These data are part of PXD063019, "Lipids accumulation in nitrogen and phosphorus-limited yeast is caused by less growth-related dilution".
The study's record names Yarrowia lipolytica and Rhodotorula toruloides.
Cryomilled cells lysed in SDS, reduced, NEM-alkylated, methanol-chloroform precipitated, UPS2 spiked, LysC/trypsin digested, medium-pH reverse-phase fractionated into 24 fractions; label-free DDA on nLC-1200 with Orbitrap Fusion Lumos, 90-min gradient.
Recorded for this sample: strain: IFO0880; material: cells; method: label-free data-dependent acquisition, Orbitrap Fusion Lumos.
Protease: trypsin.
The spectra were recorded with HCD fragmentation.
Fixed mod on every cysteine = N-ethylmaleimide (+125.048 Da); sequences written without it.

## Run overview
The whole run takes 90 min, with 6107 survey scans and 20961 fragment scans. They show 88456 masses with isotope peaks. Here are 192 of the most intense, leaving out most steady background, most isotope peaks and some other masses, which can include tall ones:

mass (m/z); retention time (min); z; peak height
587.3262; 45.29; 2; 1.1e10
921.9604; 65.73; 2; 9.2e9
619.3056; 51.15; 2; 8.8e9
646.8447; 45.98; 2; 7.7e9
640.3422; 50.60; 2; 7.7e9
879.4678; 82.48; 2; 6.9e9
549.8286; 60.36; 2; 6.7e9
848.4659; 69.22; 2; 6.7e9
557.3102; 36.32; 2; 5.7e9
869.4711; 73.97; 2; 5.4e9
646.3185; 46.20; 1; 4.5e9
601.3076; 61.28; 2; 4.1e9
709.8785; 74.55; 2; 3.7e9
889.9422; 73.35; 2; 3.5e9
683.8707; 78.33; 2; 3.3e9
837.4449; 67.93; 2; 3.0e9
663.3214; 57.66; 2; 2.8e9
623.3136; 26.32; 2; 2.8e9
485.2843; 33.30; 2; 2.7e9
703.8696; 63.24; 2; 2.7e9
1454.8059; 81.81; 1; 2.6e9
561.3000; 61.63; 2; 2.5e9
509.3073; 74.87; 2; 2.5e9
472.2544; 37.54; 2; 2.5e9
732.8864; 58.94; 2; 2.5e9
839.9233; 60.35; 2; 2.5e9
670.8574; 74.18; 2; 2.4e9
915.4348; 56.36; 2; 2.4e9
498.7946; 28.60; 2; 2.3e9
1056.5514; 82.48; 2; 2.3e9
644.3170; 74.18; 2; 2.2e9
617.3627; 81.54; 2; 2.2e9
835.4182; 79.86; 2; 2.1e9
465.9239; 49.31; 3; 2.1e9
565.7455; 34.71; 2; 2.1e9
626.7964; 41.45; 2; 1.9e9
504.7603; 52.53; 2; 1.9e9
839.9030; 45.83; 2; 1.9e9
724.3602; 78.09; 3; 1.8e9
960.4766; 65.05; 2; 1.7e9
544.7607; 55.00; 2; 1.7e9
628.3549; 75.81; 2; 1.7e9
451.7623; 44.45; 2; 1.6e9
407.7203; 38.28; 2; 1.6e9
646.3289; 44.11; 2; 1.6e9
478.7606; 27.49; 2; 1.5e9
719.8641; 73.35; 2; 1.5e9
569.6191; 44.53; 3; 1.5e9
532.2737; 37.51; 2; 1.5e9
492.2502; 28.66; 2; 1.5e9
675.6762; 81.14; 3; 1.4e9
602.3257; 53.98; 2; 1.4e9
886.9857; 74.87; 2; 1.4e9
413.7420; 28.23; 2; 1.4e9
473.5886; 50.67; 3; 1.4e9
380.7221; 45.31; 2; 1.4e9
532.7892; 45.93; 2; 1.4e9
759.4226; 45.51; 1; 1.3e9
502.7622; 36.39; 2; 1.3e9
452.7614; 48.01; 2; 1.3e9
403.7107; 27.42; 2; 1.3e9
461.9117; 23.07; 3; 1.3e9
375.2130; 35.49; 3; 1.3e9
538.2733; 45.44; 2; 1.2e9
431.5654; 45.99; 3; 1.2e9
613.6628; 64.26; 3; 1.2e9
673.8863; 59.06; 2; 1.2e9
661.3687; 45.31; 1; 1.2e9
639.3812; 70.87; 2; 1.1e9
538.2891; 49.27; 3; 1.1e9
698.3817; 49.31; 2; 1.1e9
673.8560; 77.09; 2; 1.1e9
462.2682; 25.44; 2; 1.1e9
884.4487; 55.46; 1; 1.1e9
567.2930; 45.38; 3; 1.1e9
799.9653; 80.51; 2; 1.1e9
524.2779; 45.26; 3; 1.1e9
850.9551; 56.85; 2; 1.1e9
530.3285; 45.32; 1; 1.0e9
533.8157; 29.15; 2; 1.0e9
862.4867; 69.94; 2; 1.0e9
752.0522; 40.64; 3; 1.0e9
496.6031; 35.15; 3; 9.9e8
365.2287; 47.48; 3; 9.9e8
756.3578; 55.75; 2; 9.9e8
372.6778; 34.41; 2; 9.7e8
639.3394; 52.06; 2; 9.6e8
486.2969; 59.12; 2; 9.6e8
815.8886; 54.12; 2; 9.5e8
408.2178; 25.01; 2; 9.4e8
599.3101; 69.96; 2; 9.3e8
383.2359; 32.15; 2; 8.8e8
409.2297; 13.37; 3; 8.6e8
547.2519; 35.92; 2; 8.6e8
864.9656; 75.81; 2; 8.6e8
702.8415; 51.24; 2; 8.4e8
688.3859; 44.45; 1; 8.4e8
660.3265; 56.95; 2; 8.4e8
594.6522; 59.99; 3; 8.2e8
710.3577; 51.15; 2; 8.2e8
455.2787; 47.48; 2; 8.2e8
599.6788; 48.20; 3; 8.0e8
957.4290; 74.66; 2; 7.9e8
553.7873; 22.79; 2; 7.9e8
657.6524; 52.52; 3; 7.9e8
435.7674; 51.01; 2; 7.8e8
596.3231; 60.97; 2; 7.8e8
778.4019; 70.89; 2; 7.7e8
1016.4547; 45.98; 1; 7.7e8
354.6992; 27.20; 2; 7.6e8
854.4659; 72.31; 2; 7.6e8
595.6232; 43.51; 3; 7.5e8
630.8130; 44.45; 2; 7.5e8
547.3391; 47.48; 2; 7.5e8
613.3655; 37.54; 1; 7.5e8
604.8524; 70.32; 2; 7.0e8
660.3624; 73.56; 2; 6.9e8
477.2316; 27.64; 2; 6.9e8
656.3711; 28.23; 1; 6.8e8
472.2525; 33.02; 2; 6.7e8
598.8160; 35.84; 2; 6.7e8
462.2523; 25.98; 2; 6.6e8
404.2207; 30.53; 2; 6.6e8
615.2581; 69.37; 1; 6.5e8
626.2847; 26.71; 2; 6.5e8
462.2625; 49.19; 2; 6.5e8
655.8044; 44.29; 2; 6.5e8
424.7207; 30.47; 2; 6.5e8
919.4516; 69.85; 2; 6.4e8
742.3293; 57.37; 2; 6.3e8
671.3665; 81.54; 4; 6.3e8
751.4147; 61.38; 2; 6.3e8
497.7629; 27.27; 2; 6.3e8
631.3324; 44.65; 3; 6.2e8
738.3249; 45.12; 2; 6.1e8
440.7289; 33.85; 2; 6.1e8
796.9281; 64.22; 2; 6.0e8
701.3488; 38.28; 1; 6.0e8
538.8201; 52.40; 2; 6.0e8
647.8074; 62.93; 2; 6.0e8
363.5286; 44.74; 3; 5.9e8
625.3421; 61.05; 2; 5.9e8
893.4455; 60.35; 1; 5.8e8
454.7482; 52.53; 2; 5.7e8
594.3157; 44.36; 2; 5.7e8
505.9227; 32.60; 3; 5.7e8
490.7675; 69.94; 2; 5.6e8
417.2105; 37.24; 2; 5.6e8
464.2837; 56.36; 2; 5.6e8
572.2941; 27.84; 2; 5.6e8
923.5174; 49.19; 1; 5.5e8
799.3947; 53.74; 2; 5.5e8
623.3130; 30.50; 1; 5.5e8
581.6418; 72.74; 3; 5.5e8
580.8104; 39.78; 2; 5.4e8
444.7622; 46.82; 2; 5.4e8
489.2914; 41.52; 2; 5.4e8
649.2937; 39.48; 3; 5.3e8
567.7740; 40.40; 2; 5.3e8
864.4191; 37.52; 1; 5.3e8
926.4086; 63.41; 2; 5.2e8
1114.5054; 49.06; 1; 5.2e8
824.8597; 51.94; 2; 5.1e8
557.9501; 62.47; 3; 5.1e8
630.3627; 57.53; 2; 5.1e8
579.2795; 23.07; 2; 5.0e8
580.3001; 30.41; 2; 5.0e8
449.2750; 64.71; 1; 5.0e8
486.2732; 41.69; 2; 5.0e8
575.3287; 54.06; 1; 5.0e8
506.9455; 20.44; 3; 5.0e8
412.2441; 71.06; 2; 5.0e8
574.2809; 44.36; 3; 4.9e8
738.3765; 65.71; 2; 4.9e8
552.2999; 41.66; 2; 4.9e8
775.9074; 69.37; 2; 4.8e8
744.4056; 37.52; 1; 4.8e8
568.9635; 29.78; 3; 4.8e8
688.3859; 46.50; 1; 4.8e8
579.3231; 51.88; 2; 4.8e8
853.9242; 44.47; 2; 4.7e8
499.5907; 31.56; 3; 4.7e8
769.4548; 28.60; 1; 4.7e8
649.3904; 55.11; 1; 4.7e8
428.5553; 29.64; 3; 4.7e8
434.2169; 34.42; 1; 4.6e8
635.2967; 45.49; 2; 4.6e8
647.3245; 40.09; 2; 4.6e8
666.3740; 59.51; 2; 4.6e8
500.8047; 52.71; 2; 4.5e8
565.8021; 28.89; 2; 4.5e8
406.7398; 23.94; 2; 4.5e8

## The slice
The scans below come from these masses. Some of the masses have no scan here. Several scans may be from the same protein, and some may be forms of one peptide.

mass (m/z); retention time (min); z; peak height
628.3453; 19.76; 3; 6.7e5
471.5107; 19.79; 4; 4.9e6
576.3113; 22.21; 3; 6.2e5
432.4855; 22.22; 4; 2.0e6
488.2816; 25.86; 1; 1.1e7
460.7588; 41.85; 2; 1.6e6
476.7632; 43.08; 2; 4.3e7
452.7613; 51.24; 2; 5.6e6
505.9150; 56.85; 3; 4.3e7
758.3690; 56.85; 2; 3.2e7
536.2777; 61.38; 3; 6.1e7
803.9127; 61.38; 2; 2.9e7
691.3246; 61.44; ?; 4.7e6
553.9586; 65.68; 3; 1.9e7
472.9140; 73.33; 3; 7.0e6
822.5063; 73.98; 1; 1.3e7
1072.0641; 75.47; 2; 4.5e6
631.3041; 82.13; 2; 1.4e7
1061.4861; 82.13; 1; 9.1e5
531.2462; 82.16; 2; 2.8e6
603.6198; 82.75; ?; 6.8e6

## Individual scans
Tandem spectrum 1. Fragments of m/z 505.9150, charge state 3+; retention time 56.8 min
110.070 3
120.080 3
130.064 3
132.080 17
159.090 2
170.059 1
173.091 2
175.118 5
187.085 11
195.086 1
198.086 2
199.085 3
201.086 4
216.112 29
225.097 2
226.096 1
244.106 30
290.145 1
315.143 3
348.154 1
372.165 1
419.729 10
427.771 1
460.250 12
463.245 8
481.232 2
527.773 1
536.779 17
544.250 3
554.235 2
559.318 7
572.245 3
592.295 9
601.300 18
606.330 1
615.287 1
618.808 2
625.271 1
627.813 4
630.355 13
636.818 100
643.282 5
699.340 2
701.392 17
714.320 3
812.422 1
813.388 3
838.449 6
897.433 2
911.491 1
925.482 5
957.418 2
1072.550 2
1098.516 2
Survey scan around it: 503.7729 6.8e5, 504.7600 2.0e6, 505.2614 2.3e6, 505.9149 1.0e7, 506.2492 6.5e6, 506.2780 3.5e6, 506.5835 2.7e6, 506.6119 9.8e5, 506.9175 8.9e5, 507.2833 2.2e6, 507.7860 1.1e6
Annotation: y1+ = 175.118, y2+ = 290.145, y4+ = 460.250, y5+ = 559.318, y6+ = 630.355, y7+ = 701.392, y8+ = 838.449, y8++ = 419.729, y9+ = 925.482, y9++ = 463.245, y10+ = 1072.550, y10++ = 536.779, y11++ = 601.300, y12++ = 636.818, b2+ = 244.106, b3+ = 315.143, b9+ = 957.418, y10-H2O++ = 527.773, y11-H2O++ = 592.295, y12-H2O++ = 627.813, b2-H2O+ = 226.096, a2+ = 216.112, internal AE-CO = 173.091, internal AE = 201.086, internal SH = 225.097, internal AEF = 348.154, internal FSH = 372.165, immonium H = 110.070, immonium F = 120.080, immonium W = 159.090
Ranking:
- GWAEFSHAAVGIDR (very strong, 99%)
Protein: Transketolase (AAT19DRAFT_15631, A0A2T0A7S1)

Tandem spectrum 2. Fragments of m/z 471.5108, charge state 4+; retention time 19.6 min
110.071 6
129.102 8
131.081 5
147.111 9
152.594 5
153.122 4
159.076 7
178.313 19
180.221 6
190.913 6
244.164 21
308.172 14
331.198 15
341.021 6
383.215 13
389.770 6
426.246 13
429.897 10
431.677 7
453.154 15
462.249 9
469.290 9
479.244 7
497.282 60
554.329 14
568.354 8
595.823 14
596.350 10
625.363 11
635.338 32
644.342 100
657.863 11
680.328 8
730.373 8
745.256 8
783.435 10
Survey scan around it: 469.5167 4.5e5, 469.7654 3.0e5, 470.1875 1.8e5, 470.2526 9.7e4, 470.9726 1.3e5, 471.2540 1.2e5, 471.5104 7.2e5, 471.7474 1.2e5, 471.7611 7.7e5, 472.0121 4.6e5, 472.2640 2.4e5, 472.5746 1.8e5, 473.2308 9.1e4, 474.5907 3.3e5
Annotation: y1+ = 147.111, y3+ = 331.198, y11++ = 595.823, y12++ = 644.342, y12+++ = 429.897, b4+ = 426.246, b5+ = 497.282, b6+ = 596.350, b13++ = 657.863, y1-H2O+ = 129.102, y12-H2O++ = 635.338, a5+ = 469.290, a6+ = 568.354, immonium H = 110.071
Ranking:
- RTPAAVPPRPSPSHTPSK (strong, 90%)
Protein: Uncharacterized protein (AAT19DRAFT_15463, A0A2T0A7K0)

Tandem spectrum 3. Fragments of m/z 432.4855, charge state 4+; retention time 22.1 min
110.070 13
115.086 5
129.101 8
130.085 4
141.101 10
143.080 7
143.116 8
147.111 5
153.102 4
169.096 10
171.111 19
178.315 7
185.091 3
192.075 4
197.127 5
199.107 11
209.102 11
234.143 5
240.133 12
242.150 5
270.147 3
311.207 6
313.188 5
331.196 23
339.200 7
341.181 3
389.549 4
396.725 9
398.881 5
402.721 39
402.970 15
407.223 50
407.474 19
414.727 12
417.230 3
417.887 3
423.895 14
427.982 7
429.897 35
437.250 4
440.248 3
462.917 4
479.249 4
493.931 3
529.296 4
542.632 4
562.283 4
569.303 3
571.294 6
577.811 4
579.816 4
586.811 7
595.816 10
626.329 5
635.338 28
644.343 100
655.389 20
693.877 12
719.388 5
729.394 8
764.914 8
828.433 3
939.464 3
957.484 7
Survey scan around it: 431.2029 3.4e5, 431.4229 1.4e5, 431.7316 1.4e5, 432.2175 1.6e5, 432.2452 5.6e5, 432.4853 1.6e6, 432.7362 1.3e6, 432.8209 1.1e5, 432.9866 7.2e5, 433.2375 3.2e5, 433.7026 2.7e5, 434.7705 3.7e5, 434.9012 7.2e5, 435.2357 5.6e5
Against scan 2, this peptide measures about 156.10 Da lighter. Shared peaks include that scan's y1+, y3+, y11++, y12++ and y12+++. Shifted by that mass, divided by the ion's charge: scan 2's b4+ to 270.147 (b3+ here), b5+ to 341.181 (b4+ here), b6+ to 440.248 (b5+ here), b13++ to 579.816 (b12++ here).
Annotation: y1+ = 147.111, y2+ = 234.143, y3+ = 331.196, y5+ = 569.303, y11++ = 595.816, y12++ = 644.343, y12+++ = 429.897, y13++ = 693.877, y13+++ = 462.917, y14++ = 729.394, y15++ = 764.914, y16+++ = 542.632, y16++++ = 407.223, b2+ = 199.107, b3+ = 270.147, b4+ = 341.181, b5+ = 440.248, b12++ = 579.816, y1-H2O+ = 129.101, y1-NH3+ = 130.085, y3-H2O+ = 313.188, y11-H2O++ = 586.811, y12-H2O++ = 635.338, a2+ = 171.111, a3+ = 242.150, p-H2O++++ = 427.982, internal AA-CO = 115.086, internal PA-CO = 141.101, internal AA = 143.080, internal PA = 169.096, internal PS = 185.091, internal VP = 197.127, internal PAA = 240.133, internal PAAV = 339.200, immonium H = 110.070, y16++++ iso1 = 407.474
Ranking:
- TPAAVPPRPSPSHTPSK (very strong, 99%)
Protein: Uncharacterized protein (AAT19DRAFT_15463, A0A2T0A7K0)

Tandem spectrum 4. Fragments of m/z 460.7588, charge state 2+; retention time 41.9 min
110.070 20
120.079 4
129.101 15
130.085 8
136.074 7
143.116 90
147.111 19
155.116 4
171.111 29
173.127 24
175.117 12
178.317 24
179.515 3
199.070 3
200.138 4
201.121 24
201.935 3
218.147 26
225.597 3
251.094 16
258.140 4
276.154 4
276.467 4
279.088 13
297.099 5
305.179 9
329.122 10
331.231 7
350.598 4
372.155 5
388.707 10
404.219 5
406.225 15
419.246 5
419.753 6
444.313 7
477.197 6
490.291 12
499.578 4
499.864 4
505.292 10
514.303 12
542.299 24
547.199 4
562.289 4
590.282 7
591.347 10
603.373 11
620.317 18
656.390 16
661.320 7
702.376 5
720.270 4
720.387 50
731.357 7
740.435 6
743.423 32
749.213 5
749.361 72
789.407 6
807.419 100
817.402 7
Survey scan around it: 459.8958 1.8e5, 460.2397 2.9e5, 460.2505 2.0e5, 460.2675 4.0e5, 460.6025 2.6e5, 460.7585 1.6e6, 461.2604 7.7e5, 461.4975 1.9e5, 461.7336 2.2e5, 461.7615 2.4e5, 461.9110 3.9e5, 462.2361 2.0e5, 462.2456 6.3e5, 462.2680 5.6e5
Annotation: y1+ = 147.111, y2+ = 218.147, y3+ = 331.231, y4+ = 444.313, y5+ = 591.347, y6+ = 720.387, y7+ = 807.419, b2+ = 201.121, b4+ = 477.197, b5+ = 590.282, y1-H2O+ = 129.101, y1-NH3+ = 130.085, y2-H2O+ = 200.138, y6-CH4SO+ = 656.390, y6-H2O+ = 702.376, y7-CH4SO+ = 743.423, y7-H2O+ = 789.407, a2+ = 173.127
Ranking:
- LSEM(+15.99)ILAK (very strong, 99%)
Protein: Transketolase (AAT19DRAFT_15631, A0A2T0A7S1)

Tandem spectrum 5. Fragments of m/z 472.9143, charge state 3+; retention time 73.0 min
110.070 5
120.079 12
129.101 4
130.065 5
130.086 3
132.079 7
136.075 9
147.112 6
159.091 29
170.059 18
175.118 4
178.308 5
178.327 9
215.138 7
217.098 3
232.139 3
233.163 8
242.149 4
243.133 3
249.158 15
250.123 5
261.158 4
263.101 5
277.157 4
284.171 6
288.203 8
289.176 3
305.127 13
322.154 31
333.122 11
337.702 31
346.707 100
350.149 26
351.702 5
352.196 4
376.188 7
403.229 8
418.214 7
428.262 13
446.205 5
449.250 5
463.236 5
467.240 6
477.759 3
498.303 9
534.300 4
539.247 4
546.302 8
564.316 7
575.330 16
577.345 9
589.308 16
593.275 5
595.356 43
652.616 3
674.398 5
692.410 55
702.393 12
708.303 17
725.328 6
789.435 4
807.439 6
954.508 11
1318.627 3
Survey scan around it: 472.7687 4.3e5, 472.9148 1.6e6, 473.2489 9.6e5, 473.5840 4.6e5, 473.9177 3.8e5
Annotation: y1+ = 147.112, y2+ = 284.171, y4+ = 498.303, y5+ = 595.356, y6+ = 692.410, y6++ = 346.707, y7+ = 807.439, y8+ = 954.508, y8++ = 477.759, y9++ = 534.300, b2+ = 350.149, b3+ = 463.236, b5+ = 725.328, y1-H2O+ = 129.101, y1-NH3+ = 130.086, y5-H2O+ = 577.345, y5-H2O++ = 289.176, y6-H2O+ = 674.398, y6-H2O++ = 337.702, y7-H2O+ = 789.435, a2+ = 322.154, p-NH3+++ = 467.240, internal TL = 215.138, internal IF-CO = 233.163, internal YI-CO = 249.158, internal IF = 261.158, internal FD = 263.101, internal YI = 277.157, internal TLH = 352.196, internal IFD = 376.188, internal PTLH = 449.250, internal YIFD = 539.247, internal PPTLH = 546.302, immonium H = 110.070, immonium F = 120.079, immonium Y = 136.075, immonium W = 159.091
Ranking:
- WYIFDPPTLHK (very strong, 99%)
Protein: C-8 sterol isomerase (RHTO0S_07e01024g, A0A061B4J6)

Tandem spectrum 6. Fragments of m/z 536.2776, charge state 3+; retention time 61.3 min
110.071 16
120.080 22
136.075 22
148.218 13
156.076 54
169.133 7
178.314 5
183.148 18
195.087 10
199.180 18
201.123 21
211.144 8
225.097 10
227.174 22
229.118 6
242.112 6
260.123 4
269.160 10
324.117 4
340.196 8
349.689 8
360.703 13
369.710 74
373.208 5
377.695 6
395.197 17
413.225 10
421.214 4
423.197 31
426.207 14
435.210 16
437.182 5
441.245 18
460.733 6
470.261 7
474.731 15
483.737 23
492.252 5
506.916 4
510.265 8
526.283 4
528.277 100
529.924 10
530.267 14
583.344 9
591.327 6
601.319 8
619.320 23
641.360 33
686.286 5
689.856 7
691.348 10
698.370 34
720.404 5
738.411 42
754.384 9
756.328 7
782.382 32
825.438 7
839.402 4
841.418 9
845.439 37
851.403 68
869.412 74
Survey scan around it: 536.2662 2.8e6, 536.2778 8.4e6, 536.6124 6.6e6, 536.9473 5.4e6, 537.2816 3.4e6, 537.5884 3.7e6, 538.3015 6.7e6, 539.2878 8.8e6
Annotation: y1+ = 156.076, y2+ = 269.160, y3+ = 340.196, y4+ = 441.245, y5+ = 528.277, y6+ = 641.360, y7+ = 738.411, y7++ = 369.710, y8+ = 825.438, y8++ = 413.225, y13++ = 689.856, b2+ = 229.118, b4+ = 423.197, b6+ = 619.320, b7+ = 782.382, b8+ = 869.412, b8++ = 435.210, b9++ = 483.737, y5-H2O+ = 510.265, y7-H2O+ = 720.404, y7-H2O++ = 360.703, b8-H2O+ = 851.403, b8-H2O++ = 426.207, b9-H2O++ = 474.731, a2+ = 201.123, a6+ = 591.327, a7+ = 754.384, a8+ = 841.418, internal PL-CO = 183.148, internal GH = 195.087, internal PL = 211.144, internal STA-H2O = 242.112, internal STA = 260.123, internal LSTA = 373.208, internal PLSTA = 470.261, internal PLSTAI = 583.344, immonium H = 110.071, immonium Y = 136.075
Ranking:
- DLGHPVYSPLSTAIH (very strong, 99%)
Protein: Transketolase (AAT19DRAFT_15631, A0A2T0A7S1)

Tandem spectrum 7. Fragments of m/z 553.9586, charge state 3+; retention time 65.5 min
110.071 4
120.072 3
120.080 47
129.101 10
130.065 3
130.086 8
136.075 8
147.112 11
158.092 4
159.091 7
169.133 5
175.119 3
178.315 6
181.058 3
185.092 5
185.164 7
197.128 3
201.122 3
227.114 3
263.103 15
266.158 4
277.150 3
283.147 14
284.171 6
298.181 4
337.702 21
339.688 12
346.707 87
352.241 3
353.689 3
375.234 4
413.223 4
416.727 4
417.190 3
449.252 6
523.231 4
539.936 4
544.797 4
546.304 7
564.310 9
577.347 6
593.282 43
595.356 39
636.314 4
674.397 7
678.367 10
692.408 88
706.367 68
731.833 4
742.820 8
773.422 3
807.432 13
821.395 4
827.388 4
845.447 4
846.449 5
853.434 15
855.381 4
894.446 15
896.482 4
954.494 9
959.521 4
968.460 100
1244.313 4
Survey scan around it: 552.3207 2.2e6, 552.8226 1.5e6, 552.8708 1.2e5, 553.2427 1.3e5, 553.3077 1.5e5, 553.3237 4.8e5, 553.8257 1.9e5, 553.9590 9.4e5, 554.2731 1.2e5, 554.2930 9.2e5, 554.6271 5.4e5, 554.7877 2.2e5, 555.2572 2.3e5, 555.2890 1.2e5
Relative to scan 5, this peptide measures about 243.13 Da heavier. Recurring here: that scan's y1+, y2+, y5+, y6+, y6++, y7+ and y8+. Shifted by that mass: scan 5's b2+ to 593.282 (b4+ here), b3+ to 706.367 (b5+ here), b5+ to 968.460 (b7+ here).
Annotation: y1+ = 147.112, y2+ = 284.171, y5+ = 595.356, y5++ = 298.181, y6+ = 692.408, y6++ = 346.707, y7+ = 807.432, y8+ = 954.494, b4+ = 593.282, b5+ = 706.367, b5++ = 353.689, b6+ = 853.434, b7+ = 968.460, y1-H2O+ = 129.101, y1-NH3+ = 130.086, y2-H2O+ = 266.158, y5-H2O+ = 577.347, y6-H2O+ = 674.397, y6-H2O++ = 337.702, b2-NH3+ = 227.114, a5+ = 678.367, internal FD = 263.103, internal PTLH = 449.252, internal PPTLH = 546.304, immonium H = 110.071, immonium F = 120.080, immonium Y = 136.075, immonium W = 159.091
Ranking:
- SRWYIFDPPTLHK (very strong, 99%)
Protein: C-8 sterol isomerase (RHTO0S_07e01024g, A0A061B4J6)

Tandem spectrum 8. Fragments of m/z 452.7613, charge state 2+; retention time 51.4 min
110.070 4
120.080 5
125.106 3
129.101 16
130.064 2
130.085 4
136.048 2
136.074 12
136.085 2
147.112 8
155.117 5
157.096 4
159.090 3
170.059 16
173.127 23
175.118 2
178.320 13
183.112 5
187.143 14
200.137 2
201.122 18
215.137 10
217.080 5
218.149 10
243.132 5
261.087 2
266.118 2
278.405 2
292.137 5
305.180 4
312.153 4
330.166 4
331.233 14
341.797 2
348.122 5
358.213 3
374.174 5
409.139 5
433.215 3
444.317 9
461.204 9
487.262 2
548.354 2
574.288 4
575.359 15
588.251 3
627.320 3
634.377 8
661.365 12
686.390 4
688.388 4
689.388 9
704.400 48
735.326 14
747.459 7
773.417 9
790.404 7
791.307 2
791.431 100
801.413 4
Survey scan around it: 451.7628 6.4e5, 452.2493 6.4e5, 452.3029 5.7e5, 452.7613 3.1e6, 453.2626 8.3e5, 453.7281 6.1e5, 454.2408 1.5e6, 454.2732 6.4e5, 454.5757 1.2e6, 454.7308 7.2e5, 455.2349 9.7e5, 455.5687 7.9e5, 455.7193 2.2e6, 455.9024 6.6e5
Against scan 4, this peptide measures about 16.00 Da lighter. Recurring here: that scan's b2+, y1+, y2+, y3+ and y4+. Shifted by that mass: scan 4's b4+ to 461.204, b5+ to 574.288, y5+ to 575.359, y6+ to 704.400, y7+ to 791.431.
Annotation: y1+ = 147.112, y2+ = 218.149, y3+ = 331.233, y4+ = 444.317, y5+ = 575.359, y6+ = 704.400, y7+ = 791.431, b2+ = 201.122, b3+ = 330.166, b4+ = 461.204, b5+ = 574.288, y1-H2O+ = 129.101, y1-NH3+ = 130.085, y2-H2O+ = 200.137, y6-H2O+ = 686.390, y7-H2O+ = 773.417, b2-H2O+ = 183.112, b3-H2O+ = 312.153, a2+ = 173.127, internal SE = 217.080, internal EM = 261.087, internal SEM = 348.122, internal MIL = 358.213, internal EMI = 374.174
Ranking:
- LSEMILAK (very strong, 99%)
Protein: Transketolase (AAT19DRAFT_15631, A0A2T0A7S1)

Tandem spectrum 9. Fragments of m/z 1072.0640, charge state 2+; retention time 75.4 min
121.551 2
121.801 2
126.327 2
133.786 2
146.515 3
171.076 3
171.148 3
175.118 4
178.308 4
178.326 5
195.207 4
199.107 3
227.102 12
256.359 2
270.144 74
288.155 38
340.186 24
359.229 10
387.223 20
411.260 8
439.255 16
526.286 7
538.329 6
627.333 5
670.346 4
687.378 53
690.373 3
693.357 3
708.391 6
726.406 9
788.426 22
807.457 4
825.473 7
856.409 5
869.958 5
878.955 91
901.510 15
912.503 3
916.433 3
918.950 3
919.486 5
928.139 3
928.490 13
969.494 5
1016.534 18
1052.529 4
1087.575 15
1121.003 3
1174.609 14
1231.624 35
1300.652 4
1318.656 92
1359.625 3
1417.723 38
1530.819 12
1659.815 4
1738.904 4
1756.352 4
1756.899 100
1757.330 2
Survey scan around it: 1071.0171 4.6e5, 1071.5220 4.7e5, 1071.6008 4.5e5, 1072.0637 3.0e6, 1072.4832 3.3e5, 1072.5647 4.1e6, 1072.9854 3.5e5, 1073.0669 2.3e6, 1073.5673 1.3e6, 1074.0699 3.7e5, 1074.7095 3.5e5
Annotation: y1+ = 175.118, y6+ = 687.378, y7+ = 788.426, y8+ = 901.510, y9+ = 1016.534, y10+ = 1087.575, y11+ = 1174.609, y12+ = 1231.624, y13+ = 1318.656, y14+ = 1417.723, y15+ = 1530.819, y17+ = 1756.899, y17++ = 878.955, y18++ = 928.490, b3+ = 288.155, b4+ = 387.223, b7+ = 726.406, b8+ = 825.473, b9+ = 912.503, y6-NH3+ = 670.346, y13-H2O+ = 1300.652, y17-H2O+ = 1738.904, y17-H2O++ = 869.958, y18-H2O++ = 919.486, b2-H2O+ = 171.076, b3-H2O+ = 270.144, b7-H2O+ = 708.391, b8-H2O+ = 807.457, a4+ = 359.229, internal TP = 199.107, internal PE = 227.102, internal PEL = 340.186, internal VPEL = 439.255, internal PELVS = 526.286
Ranking:
- STVVPELVSGSADLTPSNLTR (very strong, 99%)
Protein: Transketolase (AAT19DRAFT_15631, A0A2T0A7S1)

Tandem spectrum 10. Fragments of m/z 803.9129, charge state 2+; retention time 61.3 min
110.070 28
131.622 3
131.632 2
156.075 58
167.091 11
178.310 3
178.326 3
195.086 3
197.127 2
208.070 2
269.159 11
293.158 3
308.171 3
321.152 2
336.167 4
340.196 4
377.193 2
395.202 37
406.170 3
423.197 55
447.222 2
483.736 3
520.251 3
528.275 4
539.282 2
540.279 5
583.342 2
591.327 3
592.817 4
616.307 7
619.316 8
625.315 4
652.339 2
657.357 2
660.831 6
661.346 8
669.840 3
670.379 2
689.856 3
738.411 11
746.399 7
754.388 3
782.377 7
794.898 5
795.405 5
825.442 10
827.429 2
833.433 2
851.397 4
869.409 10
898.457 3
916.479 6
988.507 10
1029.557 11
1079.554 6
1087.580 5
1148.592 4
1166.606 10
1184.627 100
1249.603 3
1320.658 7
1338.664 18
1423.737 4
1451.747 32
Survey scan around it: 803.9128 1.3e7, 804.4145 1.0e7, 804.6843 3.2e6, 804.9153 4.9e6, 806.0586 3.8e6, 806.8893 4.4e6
Same neutral mass as scan 6, at another charge and at about the same time. The peaks in common include that scan's b9++, y1+, y2+, y3+, y5+, y7+, y8+ and y13++.
Annotation: y1+ = 156.075, y2+ = 269.159, y3+ = 340.196, y5+ = 528.275, y7+ = 738.411, y8+ = 825.442, y9+ = 988.507, y10+ = 1087.580, y11+ = 1184.627, y11++ = 592.817, y12++ = 661.346, y13++ = 689.856, y14++ = 746.399, b4+ = 423.197, b5+ = 520.251, b6+ = 619.316, b7+ = 782.377, b8+ = 869.409, b9++ = 483.736, b10+ = 1079.554, b10++ = 540.279, b13+ = 1338.664, b13++ = 669.840, b14+ = 1451.747, y12-H2O++ = 652.339, b8-H2O+ = 851.397, b12-H2O++ = 625.315, b13-H2O+ = 1320.658, b13-H2O++ = 660.831, a4+ = 395.202, a6+ = 591.327, a7+ = 754.388, p-NH3++ = 795.405, internal GH-CO = 167.091, internal GH = 195.086, internal PV = 197.127, internal LGH = 308.171, internal PVYS = 447.222, internal PLSTAI = 583.342, internal PVYSPL = 657.357, immonium H = 110.070
Ranking:
- DLGHPVYSPLSTAIH (very strong, 99%)
Protein: Transketolase (AAT19DRAFT_15631, A0A2T0A7S1)

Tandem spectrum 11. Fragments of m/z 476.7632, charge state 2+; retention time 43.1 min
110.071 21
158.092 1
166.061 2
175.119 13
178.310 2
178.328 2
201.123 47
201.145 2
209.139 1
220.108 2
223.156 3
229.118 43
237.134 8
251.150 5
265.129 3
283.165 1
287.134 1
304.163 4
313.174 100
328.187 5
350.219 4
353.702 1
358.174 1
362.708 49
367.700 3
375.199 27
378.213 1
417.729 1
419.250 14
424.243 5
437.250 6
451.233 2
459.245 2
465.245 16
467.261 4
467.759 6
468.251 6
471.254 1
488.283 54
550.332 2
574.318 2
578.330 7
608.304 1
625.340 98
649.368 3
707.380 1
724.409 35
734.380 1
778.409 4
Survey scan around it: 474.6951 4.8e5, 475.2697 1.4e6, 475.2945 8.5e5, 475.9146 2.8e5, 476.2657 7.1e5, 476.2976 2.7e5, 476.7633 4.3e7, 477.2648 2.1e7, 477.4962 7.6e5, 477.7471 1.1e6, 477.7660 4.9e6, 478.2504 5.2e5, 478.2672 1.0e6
Annotation: y1+ = 175.119, y2+ = 304.163, y3+ = 375.199, y4+ = 488.283, y5+ = 625.340, y5++ = 313.174, y6+ = 724.409, y6++ = 362.708, y7++ = 419.250, b2+ = 229.118, b3+ = 328.187, b4+ = 465.245, b5+ = 578.330, b6+ = 649.368, b7+ = 778.409, y1-NH3+ = 158.092, y2-NH3+ = 287.134, y3-NH3+ = 358.174, y4-NH3+ = 471.254, y6-NH3+ = 707.380, y6-H2O++ = 353.702, a2+ = 201.123, a4+ = 437.250, a5+ = 550.332, p-H2O++ = 467.759, p-NH3++ = 468.251, internal VH-CO = 209.139, internal HL-CO = 223.156, internal VH = 237.134, internal HL = 251.150, internal LVH = 350.219, immonium H = 110.071
Ranking:
- DLVHLAER (very strong, 99%)
Protein: BY PROTMAP: gi|342321307|gb|EGU13241.1| Indigoidine synthase A-like protein [Rhodotorula glutinis ATCC 204091] (FGENESH: predicted gene_9.334, A0A0K3CKA7)

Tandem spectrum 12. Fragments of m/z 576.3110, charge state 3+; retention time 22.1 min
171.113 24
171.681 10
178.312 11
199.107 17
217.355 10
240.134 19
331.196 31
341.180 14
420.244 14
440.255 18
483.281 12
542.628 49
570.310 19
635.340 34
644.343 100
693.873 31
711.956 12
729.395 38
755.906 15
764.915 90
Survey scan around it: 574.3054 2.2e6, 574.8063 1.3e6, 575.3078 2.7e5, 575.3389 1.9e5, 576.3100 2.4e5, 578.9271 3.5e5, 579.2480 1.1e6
Same neutral mass as scan 3, in a different charge state and at about the same time. The peaks in common include that scan's b2+, b4+, y3+, y12++, y13++, y14++, y15++ and y16+++.
Annotation: y3+ = 331.196, y12++ = 644.343, y13++ = 693.873, y14++ = 729.395, y15++ = 764.915, y16+++ = 542.628, b2+ = 199.107, b4+ = 341.180, y12-H2O++ = 635.340, y15-H2O++ = 755.906, a2+ = 171.113, p-H2O+++ = 570.310, internal PAA = 240.134
Ranking:
- TPAAVPPRPSPSHTPSK (strong, 90%)
Protein: Uncharacterized protein (AAT19DRAFT_15463, A0A2T0A7K0)

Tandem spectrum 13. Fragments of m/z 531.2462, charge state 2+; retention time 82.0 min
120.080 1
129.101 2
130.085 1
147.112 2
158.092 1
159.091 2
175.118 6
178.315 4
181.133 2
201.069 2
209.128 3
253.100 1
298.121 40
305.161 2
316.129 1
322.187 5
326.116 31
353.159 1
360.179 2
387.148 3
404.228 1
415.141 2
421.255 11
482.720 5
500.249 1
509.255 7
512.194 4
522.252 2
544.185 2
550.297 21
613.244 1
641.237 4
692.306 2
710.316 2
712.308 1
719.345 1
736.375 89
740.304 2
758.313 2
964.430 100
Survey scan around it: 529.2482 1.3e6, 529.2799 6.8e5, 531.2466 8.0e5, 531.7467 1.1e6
Annotation: y1+ = 175.118, y2+ = 322.187, y3+ = 421.255, y4+ = 550.297, y5+ = 736.375, y6+ = 964.430, y6++ = 482.720, b2+ = 326.116, b3+ = 512.194, b4+ = 641.237, b5+ = 740.304, y1-NH3+ = 158.092, y2-NH3+ = 305.161, y3-NH3+ = 404.228, y5-NH3+ = 719.345, y5-NH3++ = 360.179, a2+ = 298.121, a4+ = 613.244, a5+ = 712.308, internal WE = 316.129, internal CW-CO = 387.148, internal CW = 415.141, internal CWE = 544.185, immonium F = 120.080, immonium W = 159.091
Ranking:
- PCWEVFR (very strong, 99%)
Protein: Transketolase (AAT19DRAFT_15631, A0A2T0A7S1)

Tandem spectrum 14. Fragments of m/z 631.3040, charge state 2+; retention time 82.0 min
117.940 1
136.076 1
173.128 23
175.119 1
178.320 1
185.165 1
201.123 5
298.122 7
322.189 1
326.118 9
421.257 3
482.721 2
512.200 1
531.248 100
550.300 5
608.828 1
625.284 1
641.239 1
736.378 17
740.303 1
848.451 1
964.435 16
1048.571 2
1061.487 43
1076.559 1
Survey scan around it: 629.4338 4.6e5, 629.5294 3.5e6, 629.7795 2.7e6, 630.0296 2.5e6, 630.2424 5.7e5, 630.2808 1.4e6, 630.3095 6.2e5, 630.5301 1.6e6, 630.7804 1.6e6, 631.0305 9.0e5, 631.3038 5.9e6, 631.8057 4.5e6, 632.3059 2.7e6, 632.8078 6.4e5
Compared with scan 13, the neutral mass is about 200.12 Da heavier. The two peak together, so the shorter may have broken off the longer in the ion source. Shared peaks include scan 13's y1+, y2+, y3+, y4+, y5+, y6+ and y6++.
Annotation: y1+ = 175.119, y2+ = 322.189, y3+ = 421.257, y4+ = 550.300, y5+ = 736.378, y6+ = 964.435, y6++ = 482.721, y7+ = 1061.487, y7++ = 531.248, b2+ = 201.123, a2+ = 173.128, internal PC-CO = 298.122, internal PC = 326.118, internal PCW = 512.200, internal LPCW = 625.284, internal PCWE = 641.239, internal PCWEV = 740.303
Ranking:
- SLPCWEVFR (very strong, 99%)
Protein: Transketolase (AAT19DRAFT_15631, A0A2T0A7S1)

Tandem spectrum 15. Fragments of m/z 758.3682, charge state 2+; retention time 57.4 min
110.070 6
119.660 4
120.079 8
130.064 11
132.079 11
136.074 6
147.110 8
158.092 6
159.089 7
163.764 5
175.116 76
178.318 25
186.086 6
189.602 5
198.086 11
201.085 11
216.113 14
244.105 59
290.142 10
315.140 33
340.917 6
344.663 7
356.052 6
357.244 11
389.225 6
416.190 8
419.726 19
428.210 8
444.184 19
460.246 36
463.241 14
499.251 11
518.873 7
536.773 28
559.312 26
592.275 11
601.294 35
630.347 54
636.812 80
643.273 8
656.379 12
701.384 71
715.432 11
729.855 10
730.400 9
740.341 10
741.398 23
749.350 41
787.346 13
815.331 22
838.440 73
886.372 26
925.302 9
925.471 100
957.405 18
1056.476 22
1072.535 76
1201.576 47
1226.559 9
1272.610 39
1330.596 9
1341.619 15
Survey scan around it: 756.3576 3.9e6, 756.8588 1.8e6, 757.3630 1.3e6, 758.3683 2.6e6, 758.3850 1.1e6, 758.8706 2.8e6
Same neutral mass as scan 1, at another charge. Shared peaks include scan 1's y8+, y8++, y9+, y9++, y10+, y10++, y11++ and y12++.
Annotation: y1+ = 175.116, y2+ = 290.142, y4+ = 460.246, y5+ = 559.312, y6+ = 630.347, y7+ = 701.384, y8+ = 838.440, y8++ = 419.726, y9+ = 925.471, y9++ = 463.241, y10+ = 1072.535, y10++ = 536.773, y11+ = 1201.576, y11++ = 601.294, y12+ = 1272.610, y12++ = 636.812, y13++ = 729.855, b2+ = 244.105, b3+ = 315.140, b4+ = 444.184, b7+ = 815.331, b8+ = 886.372, b9+ = 957.405, b10+ = 1056.476, y1-NH3+ = 158.092, a2+ = 216.113, a4+ = 416.190, a7+ = 787.346, p-H2O++ = 749.350, internal AE = 201.085, immonium H = 110.070, immonium F = 120.079, immonium W = 159.089
Ranking:
- GWAEFSHAAVGIDR (very strong, 99%)
Protein: Transketolase (AAT19DRAFT_15631, A0A2T0A7S1)

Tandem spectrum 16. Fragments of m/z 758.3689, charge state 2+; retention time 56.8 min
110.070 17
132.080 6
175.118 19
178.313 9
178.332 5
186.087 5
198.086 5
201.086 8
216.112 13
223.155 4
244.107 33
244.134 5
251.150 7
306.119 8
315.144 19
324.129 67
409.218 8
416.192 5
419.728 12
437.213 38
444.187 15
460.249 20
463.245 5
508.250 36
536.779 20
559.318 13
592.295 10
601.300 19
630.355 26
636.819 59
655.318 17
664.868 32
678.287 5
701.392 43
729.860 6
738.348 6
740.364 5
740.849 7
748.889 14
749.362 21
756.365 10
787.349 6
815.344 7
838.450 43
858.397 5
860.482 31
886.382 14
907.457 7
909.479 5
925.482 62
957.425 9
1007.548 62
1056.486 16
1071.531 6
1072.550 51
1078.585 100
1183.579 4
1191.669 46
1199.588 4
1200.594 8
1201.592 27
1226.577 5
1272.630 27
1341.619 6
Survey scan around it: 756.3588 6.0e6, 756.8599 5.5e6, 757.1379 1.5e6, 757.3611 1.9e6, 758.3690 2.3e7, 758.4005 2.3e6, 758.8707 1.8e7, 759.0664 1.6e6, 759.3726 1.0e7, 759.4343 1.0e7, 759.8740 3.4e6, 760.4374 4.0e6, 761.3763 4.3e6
Same neutral mass as scan 1, at another charge and at about the same time. Shared peaks include scan 1's y8+, y8++, y9+, y9++, y10+, y10++, y11++ and y12++.
Annotation: y1+ = 175.118, y4+ = 460.249, y5+ = 559.318, y6+ = 630.355, y7+ = 701.392, y8+ = 838.450, y8++ = 419.728, y9+ = 925.482, y9++ = 463.245, y10+ = 1072.550, y10++ = 536.779, y11+ = 1201.592, y11++ = 601.300, y12+ = 1272.630, y12++ = 636.819, y13++ = 729.860, b2+ = 244.107, b3+ = 315.144, b4+ = 444.187, b6+ = 678.287, b7+ = 815.344, b8+ = 886.382, b9+ = 957.425, b10+ = 1056.486, b13+ = 1341.619, y11-H2O+ = 1183.579, y11-H2O++ = 592.295, a2+ = 216.112, a4+ = 416.192, a7+ = 787.349, p-H2O++ = 749.362, internal AE = 201.086, immonium H = 110.070
Ranking:
- GWAEFSHAAVGIDR (very strong, 99%)
Protein: Transketolase (AAT19DRAFT_15631, A0A2T0A7S1)

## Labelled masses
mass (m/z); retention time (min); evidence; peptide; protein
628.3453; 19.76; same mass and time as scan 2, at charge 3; RTPAAVPPRPSPSHTPSK; Uncharacterized protein (A0A2T0A7K0)
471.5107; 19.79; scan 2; RTPAAVPPRPSPSHTPSK; Uncharacterized protein (A0A2T0A7K0)
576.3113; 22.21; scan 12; TPAAVPPRPSPSHTPSK; Uncharacterized protein (A0A2T0A7K0)
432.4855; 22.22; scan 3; TPAAVPPRPSPSHTPSK; Uncharacterized protein (A0A2T0A7K0)
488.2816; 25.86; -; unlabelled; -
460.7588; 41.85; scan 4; LSEM(+15.99)ILAK; Transketolase (A0A2T0A7S1)
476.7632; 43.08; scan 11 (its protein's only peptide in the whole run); DLVHLAER; BY PROTMAP: gi|342321307|gb|EGU13241.1| Indigoidine synthase A-like protein [Rhodotorula glutinis ATCC 204091] (A0A0K3CKA7) (rests on one peptide)
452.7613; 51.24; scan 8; LSEMILAK; Transketolase (A0A2T0A7S1)
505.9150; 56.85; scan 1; GWAEFSHAAVGIDR; Transketolase (A0A2T0A7S1)
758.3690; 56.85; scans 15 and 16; GWAEFSHAAVGIDR; Transketolase (A0A2T0A7S1)
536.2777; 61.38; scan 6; DLGHPVYSPLSTAIH; Transketolase (A0A2T0A7S1)
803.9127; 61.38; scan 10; DLGHPVYSPLSTAIH; Transketolase (A0A2T0A7S1)
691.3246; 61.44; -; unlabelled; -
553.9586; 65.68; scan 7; SRWYIFDPPTLHK; C-8 sterol isomerase (A0A061B4J6)
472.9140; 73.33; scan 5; WYIFDPPTLHK; C-8 sterol isomerase (A0A061B4J6)
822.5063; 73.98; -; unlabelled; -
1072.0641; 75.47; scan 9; STVVPELVSGSADLTPSNLTR; Transketolase (A0A2T0A7S1)
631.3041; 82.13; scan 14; SLPCWEVFR; Transketolase (A0A2T0A7S1)
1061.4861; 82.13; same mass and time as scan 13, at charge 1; PCWEVFR; Transketolase (A0A2T0A7S1)
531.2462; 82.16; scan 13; PCWEVFR; Transketolase (A0A2T0A7S1)
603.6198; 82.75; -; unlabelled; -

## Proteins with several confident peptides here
- Scans 1, 4, 6, 8, 9, 10, 13, 14, 15 and 16: 6 peptides of Transketolase (AAT19DRAFT_15631, A0A2T0A7S1). These scans cover residues 363-370, 372-392, 590-598, 625-638 and 672-686 of its 687 residues.
- Scans 2, 3 and 12: 2 peptides of Uncharacterized protein (AAT19DRAFT_15463, A0A2T0A7K0). These scans cover residues 192-209 of its 721 residues.
- Scans 5 and 7: 2 peptides of C-8 sterol isomerase (RHTO0S_07e01024g, A0A061B4J6). These scans cover residues 53-65 of its 266 residues.